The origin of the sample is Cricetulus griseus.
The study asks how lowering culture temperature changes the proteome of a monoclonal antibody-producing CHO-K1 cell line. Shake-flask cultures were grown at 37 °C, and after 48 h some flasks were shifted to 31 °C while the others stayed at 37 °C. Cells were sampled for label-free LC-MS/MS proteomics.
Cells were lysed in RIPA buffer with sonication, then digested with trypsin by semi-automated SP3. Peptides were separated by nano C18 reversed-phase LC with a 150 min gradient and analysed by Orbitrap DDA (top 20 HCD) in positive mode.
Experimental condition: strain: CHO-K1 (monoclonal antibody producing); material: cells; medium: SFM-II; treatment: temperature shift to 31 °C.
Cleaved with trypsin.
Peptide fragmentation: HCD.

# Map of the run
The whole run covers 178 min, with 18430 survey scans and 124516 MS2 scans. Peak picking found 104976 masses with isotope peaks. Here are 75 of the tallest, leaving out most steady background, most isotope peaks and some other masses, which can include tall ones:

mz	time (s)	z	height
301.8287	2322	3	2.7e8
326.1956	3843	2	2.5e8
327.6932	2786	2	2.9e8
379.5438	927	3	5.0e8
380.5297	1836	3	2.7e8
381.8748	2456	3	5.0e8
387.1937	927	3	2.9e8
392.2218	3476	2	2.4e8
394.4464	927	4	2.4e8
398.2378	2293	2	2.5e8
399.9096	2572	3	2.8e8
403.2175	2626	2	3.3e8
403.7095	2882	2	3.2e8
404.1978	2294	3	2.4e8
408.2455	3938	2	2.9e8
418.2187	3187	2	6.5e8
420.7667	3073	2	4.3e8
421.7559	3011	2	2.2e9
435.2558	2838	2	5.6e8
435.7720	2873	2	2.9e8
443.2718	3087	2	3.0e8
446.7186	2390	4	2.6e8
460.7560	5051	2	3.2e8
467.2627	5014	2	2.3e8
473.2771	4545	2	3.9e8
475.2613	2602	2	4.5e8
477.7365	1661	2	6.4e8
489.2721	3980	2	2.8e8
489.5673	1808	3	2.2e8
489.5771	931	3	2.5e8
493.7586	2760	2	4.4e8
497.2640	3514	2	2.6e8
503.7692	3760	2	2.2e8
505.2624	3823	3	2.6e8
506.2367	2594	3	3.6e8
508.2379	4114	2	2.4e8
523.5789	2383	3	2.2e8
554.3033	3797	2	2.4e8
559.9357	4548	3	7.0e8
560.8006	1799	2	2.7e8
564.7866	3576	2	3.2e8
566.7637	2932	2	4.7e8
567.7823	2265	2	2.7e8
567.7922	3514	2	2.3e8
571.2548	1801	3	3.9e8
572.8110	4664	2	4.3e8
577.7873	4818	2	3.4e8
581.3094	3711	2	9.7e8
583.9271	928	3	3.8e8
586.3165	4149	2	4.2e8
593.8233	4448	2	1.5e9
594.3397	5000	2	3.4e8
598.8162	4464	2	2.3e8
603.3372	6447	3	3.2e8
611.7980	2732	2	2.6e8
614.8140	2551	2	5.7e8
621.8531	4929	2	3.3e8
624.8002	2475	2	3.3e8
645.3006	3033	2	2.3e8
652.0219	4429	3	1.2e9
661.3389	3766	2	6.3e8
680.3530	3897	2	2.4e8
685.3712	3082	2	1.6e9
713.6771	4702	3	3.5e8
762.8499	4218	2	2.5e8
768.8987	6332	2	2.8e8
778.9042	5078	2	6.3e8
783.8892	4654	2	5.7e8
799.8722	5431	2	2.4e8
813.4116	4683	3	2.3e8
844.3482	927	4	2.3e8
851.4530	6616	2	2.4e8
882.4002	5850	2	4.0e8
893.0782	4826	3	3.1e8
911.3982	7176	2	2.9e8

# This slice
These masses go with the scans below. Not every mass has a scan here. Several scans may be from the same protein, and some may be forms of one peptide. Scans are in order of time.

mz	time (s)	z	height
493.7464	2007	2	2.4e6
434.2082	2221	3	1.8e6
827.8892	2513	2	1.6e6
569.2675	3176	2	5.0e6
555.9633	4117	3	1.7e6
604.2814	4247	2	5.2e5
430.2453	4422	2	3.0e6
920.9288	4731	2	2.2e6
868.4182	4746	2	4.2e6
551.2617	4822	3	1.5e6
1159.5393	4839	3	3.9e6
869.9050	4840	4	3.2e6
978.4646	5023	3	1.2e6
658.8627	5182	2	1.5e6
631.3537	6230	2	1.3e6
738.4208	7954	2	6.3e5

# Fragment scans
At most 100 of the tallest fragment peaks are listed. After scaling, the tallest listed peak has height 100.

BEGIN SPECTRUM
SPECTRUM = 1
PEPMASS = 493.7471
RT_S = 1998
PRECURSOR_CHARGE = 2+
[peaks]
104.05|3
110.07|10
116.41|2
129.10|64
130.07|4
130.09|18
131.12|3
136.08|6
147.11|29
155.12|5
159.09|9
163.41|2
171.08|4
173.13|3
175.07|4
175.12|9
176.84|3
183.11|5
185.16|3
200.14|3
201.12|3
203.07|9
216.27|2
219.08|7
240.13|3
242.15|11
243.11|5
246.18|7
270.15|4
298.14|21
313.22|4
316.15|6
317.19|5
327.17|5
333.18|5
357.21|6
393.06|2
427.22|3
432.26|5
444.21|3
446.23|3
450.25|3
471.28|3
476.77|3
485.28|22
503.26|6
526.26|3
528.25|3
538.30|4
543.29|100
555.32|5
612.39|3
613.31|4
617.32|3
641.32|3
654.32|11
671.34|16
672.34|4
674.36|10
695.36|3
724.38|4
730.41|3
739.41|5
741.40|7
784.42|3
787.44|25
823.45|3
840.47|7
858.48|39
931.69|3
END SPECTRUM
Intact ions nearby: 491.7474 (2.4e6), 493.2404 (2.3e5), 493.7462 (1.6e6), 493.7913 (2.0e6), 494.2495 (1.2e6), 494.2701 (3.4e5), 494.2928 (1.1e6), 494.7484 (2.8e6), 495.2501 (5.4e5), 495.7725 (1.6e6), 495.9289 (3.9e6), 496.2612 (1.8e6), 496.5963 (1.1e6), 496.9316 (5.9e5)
ID: DSLQPEAAR
Reliability: 0.99
Lower-ranked matches: -
Fragment matches: [(175.07, "a2"), (175.12, "y1"), (203.07, "b2"), (298.14, "b3-H2O"), (316.15, "b3"), (317.19, "y3"), (327.17, "y6-H2O 2+"), (427.22, "y8-H2O 2+"), (444.21, "b4"), (446.23, "y4"), (526.26, "y5-NH3"), (543.29, "y5"), (654.32, "y6-NH3"), (671.34, "y6"), (784.42, "y7")]
Likely interfering peptide: KAINQWVK, charge 2, m/z 493.79; its peaks: y1 147.11, b2 200.14, y2 246.18, b3 313.22, y3 432.26, b5 555.32, y5 674.36, b6 741.40, y6 787.44, b7 840.47, y7 858.48

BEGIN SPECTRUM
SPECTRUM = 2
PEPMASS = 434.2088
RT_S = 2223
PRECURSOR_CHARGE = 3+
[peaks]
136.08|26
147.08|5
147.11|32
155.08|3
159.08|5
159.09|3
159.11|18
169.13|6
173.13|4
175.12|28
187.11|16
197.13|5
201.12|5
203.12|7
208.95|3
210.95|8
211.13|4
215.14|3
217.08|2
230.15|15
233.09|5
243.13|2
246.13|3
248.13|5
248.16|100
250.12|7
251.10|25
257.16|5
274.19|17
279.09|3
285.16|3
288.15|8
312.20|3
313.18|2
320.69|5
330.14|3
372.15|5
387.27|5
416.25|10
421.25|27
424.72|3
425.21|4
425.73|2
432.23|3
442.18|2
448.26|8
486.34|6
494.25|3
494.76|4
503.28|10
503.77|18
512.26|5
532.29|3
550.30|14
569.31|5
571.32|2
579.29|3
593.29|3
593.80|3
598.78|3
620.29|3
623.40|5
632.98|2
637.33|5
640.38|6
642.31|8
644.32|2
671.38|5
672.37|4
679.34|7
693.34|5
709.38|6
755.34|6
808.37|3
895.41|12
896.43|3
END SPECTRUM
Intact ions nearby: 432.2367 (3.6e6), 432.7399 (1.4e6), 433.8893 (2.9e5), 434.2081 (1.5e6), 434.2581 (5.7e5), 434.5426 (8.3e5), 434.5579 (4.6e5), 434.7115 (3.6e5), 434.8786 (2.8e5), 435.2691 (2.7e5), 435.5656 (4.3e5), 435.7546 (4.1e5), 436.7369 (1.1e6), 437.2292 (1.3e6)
ID: NYKSEEEFVR
Reliability: 0.99
Lower-ranked matches: -
Fragment matches: [(136.08, "Y immonium"), (175.12, "y1"), (211.13, "y3 2+"), (250.12, "a2"), (257.16, "y2-NH3"), (274.19, "y2"), (421.25, "y3"), (532.29, "y4-H2O"), (550.30, "y4"), (679.34, "y5"), (895.41, "y7")]

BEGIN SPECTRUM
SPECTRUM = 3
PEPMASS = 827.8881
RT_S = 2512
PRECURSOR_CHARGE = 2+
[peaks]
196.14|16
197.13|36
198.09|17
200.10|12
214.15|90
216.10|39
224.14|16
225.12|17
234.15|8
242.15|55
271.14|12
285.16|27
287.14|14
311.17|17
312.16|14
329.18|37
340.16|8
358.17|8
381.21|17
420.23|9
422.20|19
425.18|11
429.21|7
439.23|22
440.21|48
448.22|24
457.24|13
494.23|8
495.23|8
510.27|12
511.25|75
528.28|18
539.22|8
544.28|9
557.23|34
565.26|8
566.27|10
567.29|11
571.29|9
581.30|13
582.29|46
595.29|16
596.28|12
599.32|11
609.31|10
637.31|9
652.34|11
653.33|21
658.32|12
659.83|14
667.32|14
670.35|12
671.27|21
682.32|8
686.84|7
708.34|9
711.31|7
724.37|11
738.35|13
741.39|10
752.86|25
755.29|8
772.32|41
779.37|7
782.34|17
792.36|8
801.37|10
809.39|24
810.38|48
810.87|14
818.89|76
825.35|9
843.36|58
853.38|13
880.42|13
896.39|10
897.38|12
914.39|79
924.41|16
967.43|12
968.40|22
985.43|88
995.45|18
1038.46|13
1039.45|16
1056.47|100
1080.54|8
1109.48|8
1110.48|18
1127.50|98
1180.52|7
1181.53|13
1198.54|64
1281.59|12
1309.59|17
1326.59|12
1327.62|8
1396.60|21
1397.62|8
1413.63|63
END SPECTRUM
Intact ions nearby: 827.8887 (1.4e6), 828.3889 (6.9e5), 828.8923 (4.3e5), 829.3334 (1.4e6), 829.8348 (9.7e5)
ID: QLSQAAAAAATNHTADN
Reliability: 0.99
Lower-ranked matches: -
Fragment matches: [(198.09, "internal-SQ-H2O"), (200.10, "internal-QA"), (214.15, "a2"), (216.10, "internal-SQ"), (224.14, "b2-H2O"), (225.12, "b2-NH3"), (242.15, "b2"), (271.14, "internal-QAA"), (285.16, "internal-AAAA"), (287.14, "internal-SQA"), (311.17, "b3-H2O"), (312.16, "b3-NH3"), (329.18, "b3"), (439.23, "b4-H2O"), (440.21, "b4-NH3"), (457.24, "b4"), (510.27, "b5-H2O"), (511.25, "b5-NH3"), (528.28, "b5"), (539.22, "y5-H2O"), (557.23, "y5"), (581.30, "b6-H2O"), (582.29, "b6-NH3"), (599.32, "b6"), (609.31, "b13-H2O 2+"), (652.34, "b7-H2O"), (653.33, "b7-NH3"), (659.83, "b14-H2O 2+"), (670.35, "b7"), (671.27, "y6"), (741.39, "b8"), (752.86, "b16-H2O 2+"), (755.29, "y7-NH3"), (772.32, "y7"), (818.89, "p-H2O 2+"), (825.35, "y8-H2O"), (843.36, "y8"), (896.39, "y9-H2O"), (914.39, "y9"), (967.43, "y10-H2O"), (968.40, "y10-NH3"), (985.43, "y10"), (1038.46, "y11-H2O"), (1039.45, "y11-NH3"), (1056.47, "y11"), (1080.54, "b12-H2O"), (1110.48, "y12-NH3"), (1127.50, "y12"), (1198.54, "y13"), (1326.59, "y14"), (1396.60, "y15-NH3"), (1413.63, "y15")]

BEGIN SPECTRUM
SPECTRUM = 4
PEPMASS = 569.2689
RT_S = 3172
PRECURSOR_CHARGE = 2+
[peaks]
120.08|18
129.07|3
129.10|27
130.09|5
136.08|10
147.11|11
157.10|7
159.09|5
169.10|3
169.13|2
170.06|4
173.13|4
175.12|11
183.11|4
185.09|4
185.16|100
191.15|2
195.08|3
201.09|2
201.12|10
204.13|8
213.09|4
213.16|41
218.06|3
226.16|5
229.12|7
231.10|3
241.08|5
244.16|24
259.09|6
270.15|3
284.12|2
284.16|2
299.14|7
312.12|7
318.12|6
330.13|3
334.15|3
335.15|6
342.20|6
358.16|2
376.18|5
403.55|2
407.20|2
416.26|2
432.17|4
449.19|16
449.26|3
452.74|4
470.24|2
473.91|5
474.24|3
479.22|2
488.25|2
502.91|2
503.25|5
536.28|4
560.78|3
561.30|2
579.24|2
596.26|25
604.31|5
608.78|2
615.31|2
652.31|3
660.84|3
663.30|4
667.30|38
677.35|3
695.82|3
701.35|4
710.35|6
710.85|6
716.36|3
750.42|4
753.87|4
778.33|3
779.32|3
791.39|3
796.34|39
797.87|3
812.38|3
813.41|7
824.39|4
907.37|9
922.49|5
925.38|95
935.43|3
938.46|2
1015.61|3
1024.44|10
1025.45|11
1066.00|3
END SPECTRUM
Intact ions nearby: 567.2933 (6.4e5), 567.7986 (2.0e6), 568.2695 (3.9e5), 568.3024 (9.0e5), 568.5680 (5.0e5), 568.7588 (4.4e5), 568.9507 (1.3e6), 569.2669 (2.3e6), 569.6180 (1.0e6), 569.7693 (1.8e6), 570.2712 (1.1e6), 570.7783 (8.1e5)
ID: LVEEAFNC(+57.02)R
Reliability: 0.99
Lower-ranked matches: -
Fragment matches: [(120.08, "F immonium"), (175.12, "y1"), (185.16, "a2"), (201.09, "internal-EA"), (201.12, "internal-VE-CO"), (213.16, "b2"), (229.12, "internal-VE"), (231.10, "internal-EE-CO"), (241.08, "internal-EE-H2O"), (259.09, "internal-EE"), (312.12, "internal-EEA-H2O"), (318.12, "y2-NH3"), (330.13, "internal-EEA"), (334.15, "y5 2+"), (335.15, "y2"), (342.20, "b3"), (358.16, "internal-VEE"), (432.17, "y3-NH3"), (449.19, "y3"), (579.24, "y4-NH3"), (596.26, "y4"), (667.30, "y5"), (778.33, "y6-H2O"), (796.34, "y6"), (907.37, "y7-H2O"), (925.38, "y7")]

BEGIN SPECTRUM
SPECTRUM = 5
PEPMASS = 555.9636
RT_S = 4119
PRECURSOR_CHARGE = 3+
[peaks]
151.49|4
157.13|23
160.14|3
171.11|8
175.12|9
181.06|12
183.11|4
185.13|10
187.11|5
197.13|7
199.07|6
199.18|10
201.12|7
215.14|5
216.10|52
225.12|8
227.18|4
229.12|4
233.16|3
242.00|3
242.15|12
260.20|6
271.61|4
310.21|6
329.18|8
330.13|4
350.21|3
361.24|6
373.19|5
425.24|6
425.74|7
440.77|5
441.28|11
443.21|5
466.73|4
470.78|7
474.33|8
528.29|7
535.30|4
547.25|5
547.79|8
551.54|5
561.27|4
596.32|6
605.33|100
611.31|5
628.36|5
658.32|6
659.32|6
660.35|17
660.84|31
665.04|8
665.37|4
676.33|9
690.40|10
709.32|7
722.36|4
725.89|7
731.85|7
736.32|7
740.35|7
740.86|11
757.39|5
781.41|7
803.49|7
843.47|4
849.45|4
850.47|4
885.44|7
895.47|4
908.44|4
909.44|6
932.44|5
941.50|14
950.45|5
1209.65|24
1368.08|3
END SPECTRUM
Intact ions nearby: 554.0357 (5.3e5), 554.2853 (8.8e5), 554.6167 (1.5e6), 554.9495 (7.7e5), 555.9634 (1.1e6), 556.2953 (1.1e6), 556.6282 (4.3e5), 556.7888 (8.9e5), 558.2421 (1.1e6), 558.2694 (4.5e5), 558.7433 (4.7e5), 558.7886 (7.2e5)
ID: SQLQPGDHLTDITLK
Reliability: 0.99
Lower-ranked matches: -
Fragment matches: [(197.13, "internal-LT-H2O"), (199.07, "b2-NH3"), (201.12, "internal-DI-CO"), (215.14, "internal-LT"), (216.10, "b2"), (229.12, "internal-DI"), (242.15, "internal-QL"), (260.20, "y2"), (329.18, "b3"), (361.24, "y3"), (470.78, "y8 2+"), (474.33, "y4"), (528.29, "y9 2+"), (547.79, "y10-H2O 2+"), (596.32, "y11-H2O 2+"), (605.33, "y11 2+"), (611.31, "b6"), (660.35, "y12-H2O 2+"), (660.84, "y12-NH3 2+"), (690.40, "y6"), (709.32, "b7-NH3"), (725.89, "y13 2+"), (781.41, "y14-NH3 2+"), (803.49, "y7"), (1209.65, "y11")]

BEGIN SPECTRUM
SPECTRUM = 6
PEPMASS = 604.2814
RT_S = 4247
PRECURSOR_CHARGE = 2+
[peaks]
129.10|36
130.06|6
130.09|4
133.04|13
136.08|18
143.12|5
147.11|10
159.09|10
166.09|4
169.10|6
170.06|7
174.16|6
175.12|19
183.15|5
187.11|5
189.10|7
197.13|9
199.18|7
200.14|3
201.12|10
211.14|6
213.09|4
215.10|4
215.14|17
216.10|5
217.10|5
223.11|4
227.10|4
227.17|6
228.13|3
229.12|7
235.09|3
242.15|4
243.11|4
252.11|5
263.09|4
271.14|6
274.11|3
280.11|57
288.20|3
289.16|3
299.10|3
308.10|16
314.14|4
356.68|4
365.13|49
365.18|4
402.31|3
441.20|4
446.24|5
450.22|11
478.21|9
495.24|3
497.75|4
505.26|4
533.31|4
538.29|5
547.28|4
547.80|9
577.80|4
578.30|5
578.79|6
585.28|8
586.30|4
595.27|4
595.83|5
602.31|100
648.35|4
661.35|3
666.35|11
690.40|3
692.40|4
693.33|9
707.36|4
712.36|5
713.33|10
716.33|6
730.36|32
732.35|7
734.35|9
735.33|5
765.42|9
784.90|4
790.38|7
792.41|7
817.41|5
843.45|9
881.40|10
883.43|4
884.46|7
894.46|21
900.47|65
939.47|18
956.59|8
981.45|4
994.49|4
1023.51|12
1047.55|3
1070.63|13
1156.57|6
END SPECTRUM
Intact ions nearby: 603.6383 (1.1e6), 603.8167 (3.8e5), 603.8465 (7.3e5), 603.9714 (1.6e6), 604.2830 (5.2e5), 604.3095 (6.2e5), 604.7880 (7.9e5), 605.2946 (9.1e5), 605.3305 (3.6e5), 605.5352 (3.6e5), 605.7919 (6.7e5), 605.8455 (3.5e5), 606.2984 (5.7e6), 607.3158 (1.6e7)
ID: C(+57.02)FGLQPGC(+57.02)LR
Reliability: 0.90
Lower-ranked matches: -
Fragment matches: [(133.04, "a1"), (175.12, "y1"), (242.15, "internal-LQ"), (280.11, "a2"), (288.20, "y2"), (308.10, "b2"), (365.13, "b3"), (446.24, "internal-FGLQ"), (450.22, "a4"), (478.21, "b4"), (505.26, "y4"), (585.28, "y5-NH3"), (602.31, "y5"), (713.33, "y6-NH3"), (730.36, "y6"), (843.45, "y7"), (900.47, "y8")]

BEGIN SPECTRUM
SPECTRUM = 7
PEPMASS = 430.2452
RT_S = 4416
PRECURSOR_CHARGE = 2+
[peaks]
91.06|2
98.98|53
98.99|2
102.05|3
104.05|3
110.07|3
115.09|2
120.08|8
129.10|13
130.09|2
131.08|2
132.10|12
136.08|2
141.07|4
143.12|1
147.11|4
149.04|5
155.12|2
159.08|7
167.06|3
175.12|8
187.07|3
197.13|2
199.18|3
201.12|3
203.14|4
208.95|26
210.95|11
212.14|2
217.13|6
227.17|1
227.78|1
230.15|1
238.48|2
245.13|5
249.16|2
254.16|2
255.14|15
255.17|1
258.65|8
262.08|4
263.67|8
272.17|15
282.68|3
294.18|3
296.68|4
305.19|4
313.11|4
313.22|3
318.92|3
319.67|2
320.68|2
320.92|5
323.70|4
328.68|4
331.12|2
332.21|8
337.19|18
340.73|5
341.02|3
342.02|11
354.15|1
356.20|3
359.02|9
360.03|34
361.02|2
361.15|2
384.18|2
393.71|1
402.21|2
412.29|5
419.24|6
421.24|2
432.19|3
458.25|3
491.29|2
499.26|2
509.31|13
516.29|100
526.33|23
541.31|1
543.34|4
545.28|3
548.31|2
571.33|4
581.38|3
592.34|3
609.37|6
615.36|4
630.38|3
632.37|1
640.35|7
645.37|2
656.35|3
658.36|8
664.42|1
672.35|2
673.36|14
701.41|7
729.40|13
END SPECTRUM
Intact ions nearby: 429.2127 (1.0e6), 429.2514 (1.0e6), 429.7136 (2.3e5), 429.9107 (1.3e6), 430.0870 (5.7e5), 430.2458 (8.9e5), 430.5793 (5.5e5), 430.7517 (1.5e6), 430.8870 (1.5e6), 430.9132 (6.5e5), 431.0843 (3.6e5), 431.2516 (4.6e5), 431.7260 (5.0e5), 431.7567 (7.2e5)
ID: no reliable match
Some peaks fit a peptide that may have been co-isolated: KLAVNM(+15.99)VPFPR, charge 3, m/z 429.91; its peaks: y1 175.12, y2 272.17, b3 313.22, b4 412.29, y3 419.24, y4 516.29, b5 526.33, y5 615.36

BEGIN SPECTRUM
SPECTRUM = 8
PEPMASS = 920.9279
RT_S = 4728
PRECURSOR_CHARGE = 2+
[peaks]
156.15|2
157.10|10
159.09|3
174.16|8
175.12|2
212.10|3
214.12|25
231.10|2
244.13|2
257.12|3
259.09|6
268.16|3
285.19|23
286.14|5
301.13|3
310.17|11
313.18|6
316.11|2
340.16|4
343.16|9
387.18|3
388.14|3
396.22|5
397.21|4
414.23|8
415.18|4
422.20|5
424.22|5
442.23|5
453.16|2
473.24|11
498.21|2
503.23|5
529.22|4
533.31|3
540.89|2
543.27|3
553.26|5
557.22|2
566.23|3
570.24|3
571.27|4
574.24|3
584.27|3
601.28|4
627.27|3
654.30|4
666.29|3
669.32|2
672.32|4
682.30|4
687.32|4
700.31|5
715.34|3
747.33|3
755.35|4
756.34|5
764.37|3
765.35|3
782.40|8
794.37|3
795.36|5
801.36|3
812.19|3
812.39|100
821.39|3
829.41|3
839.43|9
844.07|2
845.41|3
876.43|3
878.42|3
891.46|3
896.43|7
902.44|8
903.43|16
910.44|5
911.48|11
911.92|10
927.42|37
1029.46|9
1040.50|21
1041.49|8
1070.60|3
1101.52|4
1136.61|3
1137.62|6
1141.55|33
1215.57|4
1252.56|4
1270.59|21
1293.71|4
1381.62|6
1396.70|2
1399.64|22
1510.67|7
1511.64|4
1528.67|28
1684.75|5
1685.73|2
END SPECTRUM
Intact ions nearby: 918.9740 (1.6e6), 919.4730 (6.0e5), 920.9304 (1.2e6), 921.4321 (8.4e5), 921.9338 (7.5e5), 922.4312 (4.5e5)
ID: GVGVEEETLDPNQYYK
Reliability: 0.99
Lower-ranked matches: -
Fragment matches: [(157.10, "b2"), (212.10, "internal-PN"), (214.12, "b3"), (231.10, "internal-ET"), (259.09, "internal-EE"), (285.19, "a4"), (286.14, "internal-GVE"), (310.17, "y2"), (313.18, "b4"), (414.23, "a5"), (415.18, "internal-GVEE"), (424.22, "b5-H2O"), (442.23, "b5"), (473.24, "y3"), (503.23, "internal-PNQY"), (543.27, "a6"), (553.26, "b6-H2O"), (571.27, "b6"), (584.27, "y4-NH3"), (666.29, "internal-PNQYY"), (672.32, "a7"), (682.30, "b7-H2O"), (700.31, "b7"), (715.34, "y5"), (795.36, "y6-NH3"), (801.36, "b8"), (812.39, "y6"), (896.43, "b9-H2O"), (911.92, "p-H2O 2+"), (927.42, "y7"), (1029.46, "b10"), (1040.50, "y8"), (1141.55, "y9"), (1252.56, "y10-H2O"), (1270.59, "y10"), (1381.62, "y11-H2O"), (1399.64, "y11"), (1510.67, "y12-H2O"), (1511.64, "y12-NH3"), (1528.67, "y12"), (1684.75, "y14")]

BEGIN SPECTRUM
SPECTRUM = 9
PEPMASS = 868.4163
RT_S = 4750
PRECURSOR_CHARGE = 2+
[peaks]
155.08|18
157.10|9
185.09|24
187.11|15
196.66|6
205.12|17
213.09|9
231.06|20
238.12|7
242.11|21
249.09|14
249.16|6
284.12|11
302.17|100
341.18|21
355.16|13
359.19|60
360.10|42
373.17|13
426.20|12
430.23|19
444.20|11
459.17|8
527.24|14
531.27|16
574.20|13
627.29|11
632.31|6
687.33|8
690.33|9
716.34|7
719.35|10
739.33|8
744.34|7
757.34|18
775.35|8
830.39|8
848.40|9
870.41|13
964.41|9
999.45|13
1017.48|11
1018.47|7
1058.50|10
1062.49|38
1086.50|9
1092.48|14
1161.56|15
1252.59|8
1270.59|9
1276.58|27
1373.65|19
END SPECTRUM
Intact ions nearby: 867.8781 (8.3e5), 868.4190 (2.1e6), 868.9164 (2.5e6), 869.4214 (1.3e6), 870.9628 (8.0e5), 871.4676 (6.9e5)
ID: ETAAATETLESTTAGPSV
Reliability: 0.99
Lower-ranked matches: -
Fragment matches: [(155.08, "internal-GP"), (157.10, "internal-PS-CO"), (185.09, "internal-PS"), (187.11, "y2-H2O"), (205.12, "y2"), (213.09, "b2-H2O"), (242.11, "internal-GPS"), (284.12, "b3-H2O"), (302.17, "y3"), (341.18, "y4-H2O"), (355.16, "b4-H2O"), (359.19, "y4"), (373.17, "b4"), (426.20, "b5-H2O"), (430.23, "y5"), (444.20, "b5"), (527.24, "b6-H2O"), (531.27, "y6"), (719.35, "y8"), (757.34, "b8-H2O"), (775.35, "b8"), (830.39, "y9-H2O"), (848.40, "y9"), (870.41, "b9-H2O"), (999.45, "b10-H2O"), (1017.48, "b10"), (1086.50, "b11-H2O")]

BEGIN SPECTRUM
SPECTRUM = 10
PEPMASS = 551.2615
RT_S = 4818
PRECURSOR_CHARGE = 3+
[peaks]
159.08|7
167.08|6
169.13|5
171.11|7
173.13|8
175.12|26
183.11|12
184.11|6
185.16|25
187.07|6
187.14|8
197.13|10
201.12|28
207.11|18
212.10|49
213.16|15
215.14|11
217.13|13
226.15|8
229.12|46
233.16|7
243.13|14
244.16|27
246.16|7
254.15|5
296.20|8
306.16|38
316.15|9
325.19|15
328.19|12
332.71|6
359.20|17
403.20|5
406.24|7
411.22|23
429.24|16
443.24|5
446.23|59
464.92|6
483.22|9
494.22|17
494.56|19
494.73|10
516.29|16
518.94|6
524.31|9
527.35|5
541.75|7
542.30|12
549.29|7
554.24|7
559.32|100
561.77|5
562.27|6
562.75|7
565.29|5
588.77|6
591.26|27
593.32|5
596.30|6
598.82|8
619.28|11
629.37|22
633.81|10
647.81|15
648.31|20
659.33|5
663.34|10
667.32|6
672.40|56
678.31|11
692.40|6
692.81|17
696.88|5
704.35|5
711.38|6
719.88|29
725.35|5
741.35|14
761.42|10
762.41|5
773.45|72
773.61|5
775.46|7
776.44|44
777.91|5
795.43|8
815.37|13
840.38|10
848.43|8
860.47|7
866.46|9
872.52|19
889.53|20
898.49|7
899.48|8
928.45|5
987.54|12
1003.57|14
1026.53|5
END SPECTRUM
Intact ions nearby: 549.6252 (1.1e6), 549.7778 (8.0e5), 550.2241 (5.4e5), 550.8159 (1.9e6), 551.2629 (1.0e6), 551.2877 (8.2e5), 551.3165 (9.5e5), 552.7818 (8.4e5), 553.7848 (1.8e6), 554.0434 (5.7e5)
ID: GLPFDGHIHAWDMR
Reliability: 0.90
Lower-ranked matches: -
Fragment matches: [(171.11, "b2"), (175.12, "y1"), (306.16, "y2"), (494.56, "y12 3+"), (561.77, "y9 2+"), (619.28, "y10 2+"), (678.31, "y5"), (692.81, "y11 2+"), (741.35, "y12 2+"), (815.37, "y6"), (928.45, "y7")]
Likely interfering peptide: LDVTILSPSR, charge 2, m/z 550.82; its peaks: b2 229.12, b3 328.19, y3 359.20, b4 429.24, y4 446.23, y5 559.32, y6 672.40, y7 773.45, y8 872.52

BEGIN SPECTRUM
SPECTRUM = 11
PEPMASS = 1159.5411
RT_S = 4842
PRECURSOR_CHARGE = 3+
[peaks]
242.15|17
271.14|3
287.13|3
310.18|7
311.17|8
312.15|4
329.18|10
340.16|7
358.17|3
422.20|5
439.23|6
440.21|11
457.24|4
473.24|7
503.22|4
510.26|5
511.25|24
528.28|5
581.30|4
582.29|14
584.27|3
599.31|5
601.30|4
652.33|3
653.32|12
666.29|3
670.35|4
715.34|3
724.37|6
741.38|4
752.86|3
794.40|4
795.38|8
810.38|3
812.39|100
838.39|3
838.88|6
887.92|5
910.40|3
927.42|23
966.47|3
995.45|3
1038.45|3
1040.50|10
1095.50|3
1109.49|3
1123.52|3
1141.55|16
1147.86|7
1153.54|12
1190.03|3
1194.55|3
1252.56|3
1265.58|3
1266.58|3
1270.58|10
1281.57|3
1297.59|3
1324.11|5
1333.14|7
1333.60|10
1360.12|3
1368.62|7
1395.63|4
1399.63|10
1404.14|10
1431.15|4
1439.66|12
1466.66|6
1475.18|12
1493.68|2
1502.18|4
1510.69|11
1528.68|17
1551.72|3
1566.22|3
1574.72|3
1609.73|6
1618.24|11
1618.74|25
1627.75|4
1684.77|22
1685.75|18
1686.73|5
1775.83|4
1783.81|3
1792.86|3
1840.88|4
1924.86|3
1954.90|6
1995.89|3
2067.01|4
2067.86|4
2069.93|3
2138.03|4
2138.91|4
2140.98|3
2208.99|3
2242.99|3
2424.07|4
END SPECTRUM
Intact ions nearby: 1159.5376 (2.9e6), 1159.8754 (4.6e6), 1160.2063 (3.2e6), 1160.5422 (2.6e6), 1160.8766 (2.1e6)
Compared with scan 8, this peptide measures about 1635.76 Da heavier. The peaks in common include scan 8's y6, y7, y8, y9, y10, y11, y12 and y14. Moved by the same mass: that scan's b2 to 1792.86 (b19 here).
ID: QLSQAAAAAATNHTADNGVGVEEETLDPNQYYK
Reliability: 0.99
Lower-ranked matches: -
Fragment matches: [(242.15, "b2"), (271.14, "internal-QAA"), (287.13, "internal-SQA"), (310.18, "y2"), (311.17, "b3-H2O"), (312.15, "b3-NH3"), (329.18, "b3"), (340.16, "internal-PNQ"), (358.17, "y5 2+"), (439.23, "b4-H2O"), (440.21, "b4-NH3"), (457.24, "b4"), (473.24, "y3"), (503.22, "internal-PNQY"), (510.26, "b5-H2O"), (511.25, "b5-NH3"), (528.28, "b5"), (581.30, "b6-H2O"), (582.29, "b6-NH3"), (584.27, "y4-NH3"), (599.31, "b6"), (601.30, "y4"), (652.33, "b7-H2O"), (653.32, "b7-NH3"), (666.29, "internal-PNQYY"), (670.35, "b7"), (715.34, "y5"), (724.37, "b8-NH3"), (741.38, "b8"), (752.86, "b16-H2O 2+"), (794.40, "b9-H2O"), (795.38, "y6-NH3"), (810.38, "b17-NH3 2+"), (812.39, "y6"), (838.39, "b18-H2O 2+"), (838.88, "b18-NH3 2+"), (887.92, "b19-H2O 2+"), (910.40, "y7-NH3"), (927.42, "y7"), (966.47, "b21-NH3 2+"), (1040.50, "y8"), (1095.50, "b23-NH3 2+"), (1141.55, "y9"), (1153.54, "p-H2O 3+"), (1190.03, "y21 2+"), (1252.56, "y10-H2O"), (1266.58, "b26-H2O 2+"), (1270.58, "y10"), (1297.59, "y23 2+"), (1324.11, "b27-H2O 2+"), (1360.12, "y25-NH3 2+"), (1368.62, "y25 2+"), (1395.63, "y26-NH3 2+"), (1399.63, "y11"), (1404.14, "y26 2+"), (1431.15, "y27-NH3 2+"), (1439.66, "y27 2+"), (1466.66, "y28-NH3 2+"), (1475.18, "y28 2+"), (1493.68, "b30-H2O 2+"), (1502.18, "y29-NH3 2+"), (1510.69, "y29 2+"), (1528.68, "y12"), (1566.22, "y30-NH3 2+"), (1574.72, "y30 2+"), (1609.73, "y13-H2O"), (1618.24, "y31 2+"), (1618.74, "b17-H2O"), (1627.75, "y13"), (1684.77, "y14"), (1775.83, "b19-NH3"), (1783.81, "y15"), (1792.86, "b19"), (1840.88, "y16"), (1954.90, "y17"), (2069.93, "y18"), (2140.98, "y19")]

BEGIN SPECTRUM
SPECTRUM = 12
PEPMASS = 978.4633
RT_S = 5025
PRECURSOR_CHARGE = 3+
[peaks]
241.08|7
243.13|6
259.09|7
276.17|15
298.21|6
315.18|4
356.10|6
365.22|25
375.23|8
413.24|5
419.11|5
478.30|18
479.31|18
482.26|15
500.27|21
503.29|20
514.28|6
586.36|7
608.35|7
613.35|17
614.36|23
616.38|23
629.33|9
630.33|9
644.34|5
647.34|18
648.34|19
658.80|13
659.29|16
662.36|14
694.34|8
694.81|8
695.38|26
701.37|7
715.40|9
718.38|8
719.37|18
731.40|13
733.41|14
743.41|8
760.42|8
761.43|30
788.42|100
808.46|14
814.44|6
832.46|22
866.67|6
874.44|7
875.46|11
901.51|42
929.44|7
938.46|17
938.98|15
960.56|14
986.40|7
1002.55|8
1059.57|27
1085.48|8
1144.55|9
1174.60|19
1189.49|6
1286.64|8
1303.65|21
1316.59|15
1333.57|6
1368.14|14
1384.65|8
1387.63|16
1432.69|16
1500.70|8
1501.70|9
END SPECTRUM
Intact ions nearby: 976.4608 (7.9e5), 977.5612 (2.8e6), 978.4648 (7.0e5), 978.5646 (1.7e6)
ID: VVVDSEEKEEGDALEEDGTLGDIQVTR picked at isotope +1
Reliability: 0.99
Lower-ranked matches: -
Fragment matches: [(241.08, "internal-EE-H2O"), (243.13, "internal-LE"), (259.09, "internal-EE"), (276.17, "y2"), (298.21, "b3"), (375.23, "y3"), (413.24, "b4"), (482.26, "b5-H2O"), (500.27, "b5"), (503.29, "y4"), (616.38, "y5"), (658.80, "b12 2+"), (731.40, "y6"), (788.42, "y7"), (901.51, "y8"), (1002.55, "y9"), (1059.57, "y10"), (1144.55, "b10"), (1174.60, "y11"), (1286.64, "y12-NH3"), (1303.65, "y12"), (1316.59, "b12"), (1387.63, "b13"), (1432.69, "y13"), (1500.70, "b14"), (1501.70, "b14 iso1")]

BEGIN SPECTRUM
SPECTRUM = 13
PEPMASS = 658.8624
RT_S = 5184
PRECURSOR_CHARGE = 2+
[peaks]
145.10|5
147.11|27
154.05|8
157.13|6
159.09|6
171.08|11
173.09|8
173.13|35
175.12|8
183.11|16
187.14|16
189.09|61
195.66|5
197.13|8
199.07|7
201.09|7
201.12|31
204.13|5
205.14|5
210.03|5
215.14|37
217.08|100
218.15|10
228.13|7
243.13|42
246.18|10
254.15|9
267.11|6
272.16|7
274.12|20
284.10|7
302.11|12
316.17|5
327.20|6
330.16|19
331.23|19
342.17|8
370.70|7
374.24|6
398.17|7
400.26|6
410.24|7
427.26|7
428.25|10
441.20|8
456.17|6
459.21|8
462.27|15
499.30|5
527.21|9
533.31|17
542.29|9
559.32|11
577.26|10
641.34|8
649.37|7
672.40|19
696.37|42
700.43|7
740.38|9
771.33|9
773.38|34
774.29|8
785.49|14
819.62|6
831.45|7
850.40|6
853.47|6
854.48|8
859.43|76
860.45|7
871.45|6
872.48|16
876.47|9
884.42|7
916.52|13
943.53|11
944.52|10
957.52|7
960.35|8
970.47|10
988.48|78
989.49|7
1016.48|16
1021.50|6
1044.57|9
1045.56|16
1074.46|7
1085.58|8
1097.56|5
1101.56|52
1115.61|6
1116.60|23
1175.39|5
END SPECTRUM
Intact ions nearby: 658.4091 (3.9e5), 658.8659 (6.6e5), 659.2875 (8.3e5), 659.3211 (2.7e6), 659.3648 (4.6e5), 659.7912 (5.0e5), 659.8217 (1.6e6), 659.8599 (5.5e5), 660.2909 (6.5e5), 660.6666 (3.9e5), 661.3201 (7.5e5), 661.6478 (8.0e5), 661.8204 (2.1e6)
ID: VTAEMLLQNAVK
Reliability: 0.99
Lower-ranked matches: -
Fragment matches: [(147.11, "y1"), (173.13, "a2"), (183.11, "b2-H2O"), (201.12, "b2"), (246.18, "y2"), (254.15, "b3-H2O"), (272.16, "b3"), (542.29, "y5-NH3"), (559.32, "y5"), (672.40, "y6"), (785.49, "y7"), (916.52, "y8"), (1045.56, "y9"), (1116.60, "y10")]
Likely interfering peptide: SEIEYYAMLAK, charge 2, m/z 659.32; its peaks: b2 217.08, y2 218.15, b3 330.16, y3 331.23, b4 459.21, y4 462.27, y5 533.31, y6 696.37, y7 859.43, y8 988.48, y9 1101.56

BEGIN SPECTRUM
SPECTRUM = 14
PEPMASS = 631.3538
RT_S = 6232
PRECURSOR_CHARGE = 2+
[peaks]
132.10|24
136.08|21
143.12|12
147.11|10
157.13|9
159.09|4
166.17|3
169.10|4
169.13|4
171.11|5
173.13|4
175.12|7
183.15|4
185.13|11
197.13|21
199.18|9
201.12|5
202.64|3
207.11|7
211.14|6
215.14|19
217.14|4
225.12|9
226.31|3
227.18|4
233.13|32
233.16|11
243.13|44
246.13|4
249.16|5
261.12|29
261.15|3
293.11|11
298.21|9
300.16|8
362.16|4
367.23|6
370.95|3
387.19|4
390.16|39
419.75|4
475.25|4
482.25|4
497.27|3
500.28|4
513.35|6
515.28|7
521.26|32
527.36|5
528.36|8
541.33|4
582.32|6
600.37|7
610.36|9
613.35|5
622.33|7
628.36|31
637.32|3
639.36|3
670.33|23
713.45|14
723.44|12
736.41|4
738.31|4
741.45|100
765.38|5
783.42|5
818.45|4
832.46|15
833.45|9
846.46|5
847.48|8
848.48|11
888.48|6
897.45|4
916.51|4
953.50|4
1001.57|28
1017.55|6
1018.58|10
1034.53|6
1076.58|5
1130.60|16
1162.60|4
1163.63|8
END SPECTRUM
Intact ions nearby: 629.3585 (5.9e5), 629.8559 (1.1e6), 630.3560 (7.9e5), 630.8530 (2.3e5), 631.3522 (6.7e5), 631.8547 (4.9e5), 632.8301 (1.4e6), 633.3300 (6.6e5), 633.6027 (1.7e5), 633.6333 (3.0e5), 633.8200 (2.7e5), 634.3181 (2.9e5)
ID: KGELSIIPYEI
Reliability: 0.99
Lower-ranked matches: -
Fragment matches: [(132.10, "y1"), (136.08, "Y immonium"), (169.10, "b2-NH3"), (243.13, "y2-H2O"), (300.16, "internal-GEL"), (390.16, "internal-PYE"), (419.75, "b8 2+"), (497.27, "b5-H2O"), (515.28, "b5"), (521.26, "y4"), (600.37, "a6"), (610.36, "b6-H2O"), (628.36, "b6"), (713.45, "a7"), (723.44, "b7-H2O"), (741.45, "b7"), (1001.57, "b9"), (1076.58, "y9"), (1130.60, "b10")]

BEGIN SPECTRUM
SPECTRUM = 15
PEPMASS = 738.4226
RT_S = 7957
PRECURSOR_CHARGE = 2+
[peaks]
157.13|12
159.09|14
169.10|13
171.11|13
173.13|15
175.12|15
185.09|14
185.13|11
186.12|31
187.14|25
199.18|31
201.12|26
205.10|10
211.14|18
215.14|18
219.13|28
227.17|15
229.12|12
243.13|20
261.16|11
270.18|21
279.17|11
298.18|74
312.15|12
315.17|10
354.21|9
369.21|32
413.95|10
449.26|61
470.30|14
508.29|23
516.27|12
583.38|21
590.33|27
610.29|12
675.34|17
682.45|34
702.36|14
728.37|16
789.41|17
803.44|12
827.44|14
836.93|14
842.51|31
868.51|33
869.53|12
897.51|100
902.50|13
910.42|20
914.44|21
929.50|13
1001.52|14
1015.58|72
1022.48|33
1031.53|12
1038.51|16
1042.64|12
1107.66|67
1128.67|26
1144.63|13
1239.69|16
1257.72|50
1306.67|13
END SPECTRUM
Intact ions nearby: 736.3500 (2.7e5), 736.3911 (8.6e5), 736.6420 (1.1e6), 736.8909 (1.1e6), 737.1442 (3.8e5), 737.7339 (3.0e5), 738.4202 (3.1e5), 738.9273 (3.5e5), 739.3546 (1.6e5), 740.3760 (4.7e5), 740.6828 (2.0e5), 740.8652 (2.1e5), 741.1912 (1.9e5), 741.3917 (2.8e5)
ID: LLDKLVGEFLEVT
Reliability: 0.99
Lower-ranked matches: -
Fragment matches: [(199.18, "a2"), (201.12, "y2-H2O"), (219.13, "y2"), (227.17, "b2"), (270.18, "internal-LVG"), (470.30, "b4"), (508.29, "b9 2+"), (583.38, "b5"), (590.33, "y5-H2O"), (682.45, "b6"), (868.51, "b8"), (1015.58, "b9"), (1128.67, "b10"), (1239.69, "b11-H2O"), (1257.72, "b11")]

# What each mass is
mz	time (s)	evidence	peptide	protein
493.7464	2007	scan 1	DSLQPEAAR	Thop1
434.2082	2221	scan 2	NYKSEEEFVR	KARS1
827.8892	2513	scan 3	QLSQAAAAAATNHTADN	KARS1
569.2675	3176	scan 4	LVEEAFNC(+57.02)R	Thop1
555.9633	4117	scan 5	SQLQPGDHLTDITLK	KARS1
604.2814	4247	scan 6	C(+57.02)FGLQPGC(+57.02)LR	Thop1
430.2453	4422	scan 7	no label	-
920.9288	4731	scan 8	GVGVEEETLDPNQYYK	KARS1
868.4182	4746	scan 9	ETAAATETLESTTAGPSV	KARS1
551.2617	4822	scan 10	GLPFDGHIHAWDMR	Thop1
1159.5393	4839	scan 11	QLSQAAAAAATNHTADNGVGVEEETLDPNQYYK	KARS1
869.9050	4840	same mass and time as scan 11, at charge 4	QLSQAAAAAATNHTADNGVGVEEETLDPNQYYK	KARS1
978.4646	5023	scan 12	VVVDSEEKEEGDALEEDGTLGDIQVTR picked at isotope +1	Trmt1l
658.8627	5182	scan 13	VTAEMLLQNAVK	Sister chromatid cohesion protein DCC1 (A0A9J7GJK9)
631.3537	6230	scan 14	KGELSIIPYEI	KARS1
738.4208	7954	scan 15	LLDKLVGEFLEVT	KARS1

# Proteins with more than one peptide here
- Scans 1, 4, 6 and 10: 4 peptides of Thimet oligopeptidase (Thop1, A0A9J7JTR1). These scans cover residues 132-140, 251-259, 337-350 and 439-448 of its 699 residues.
- Scans 2, 3, 5, 8, 9, 11, 14 and 15: 8 peptides of Lysine--tRNA ligase (KARS1, P37879). These scans cover residues 46-78, 113-127, 162-171, 193-203, 443-455 and 580-597 of its 597 residues.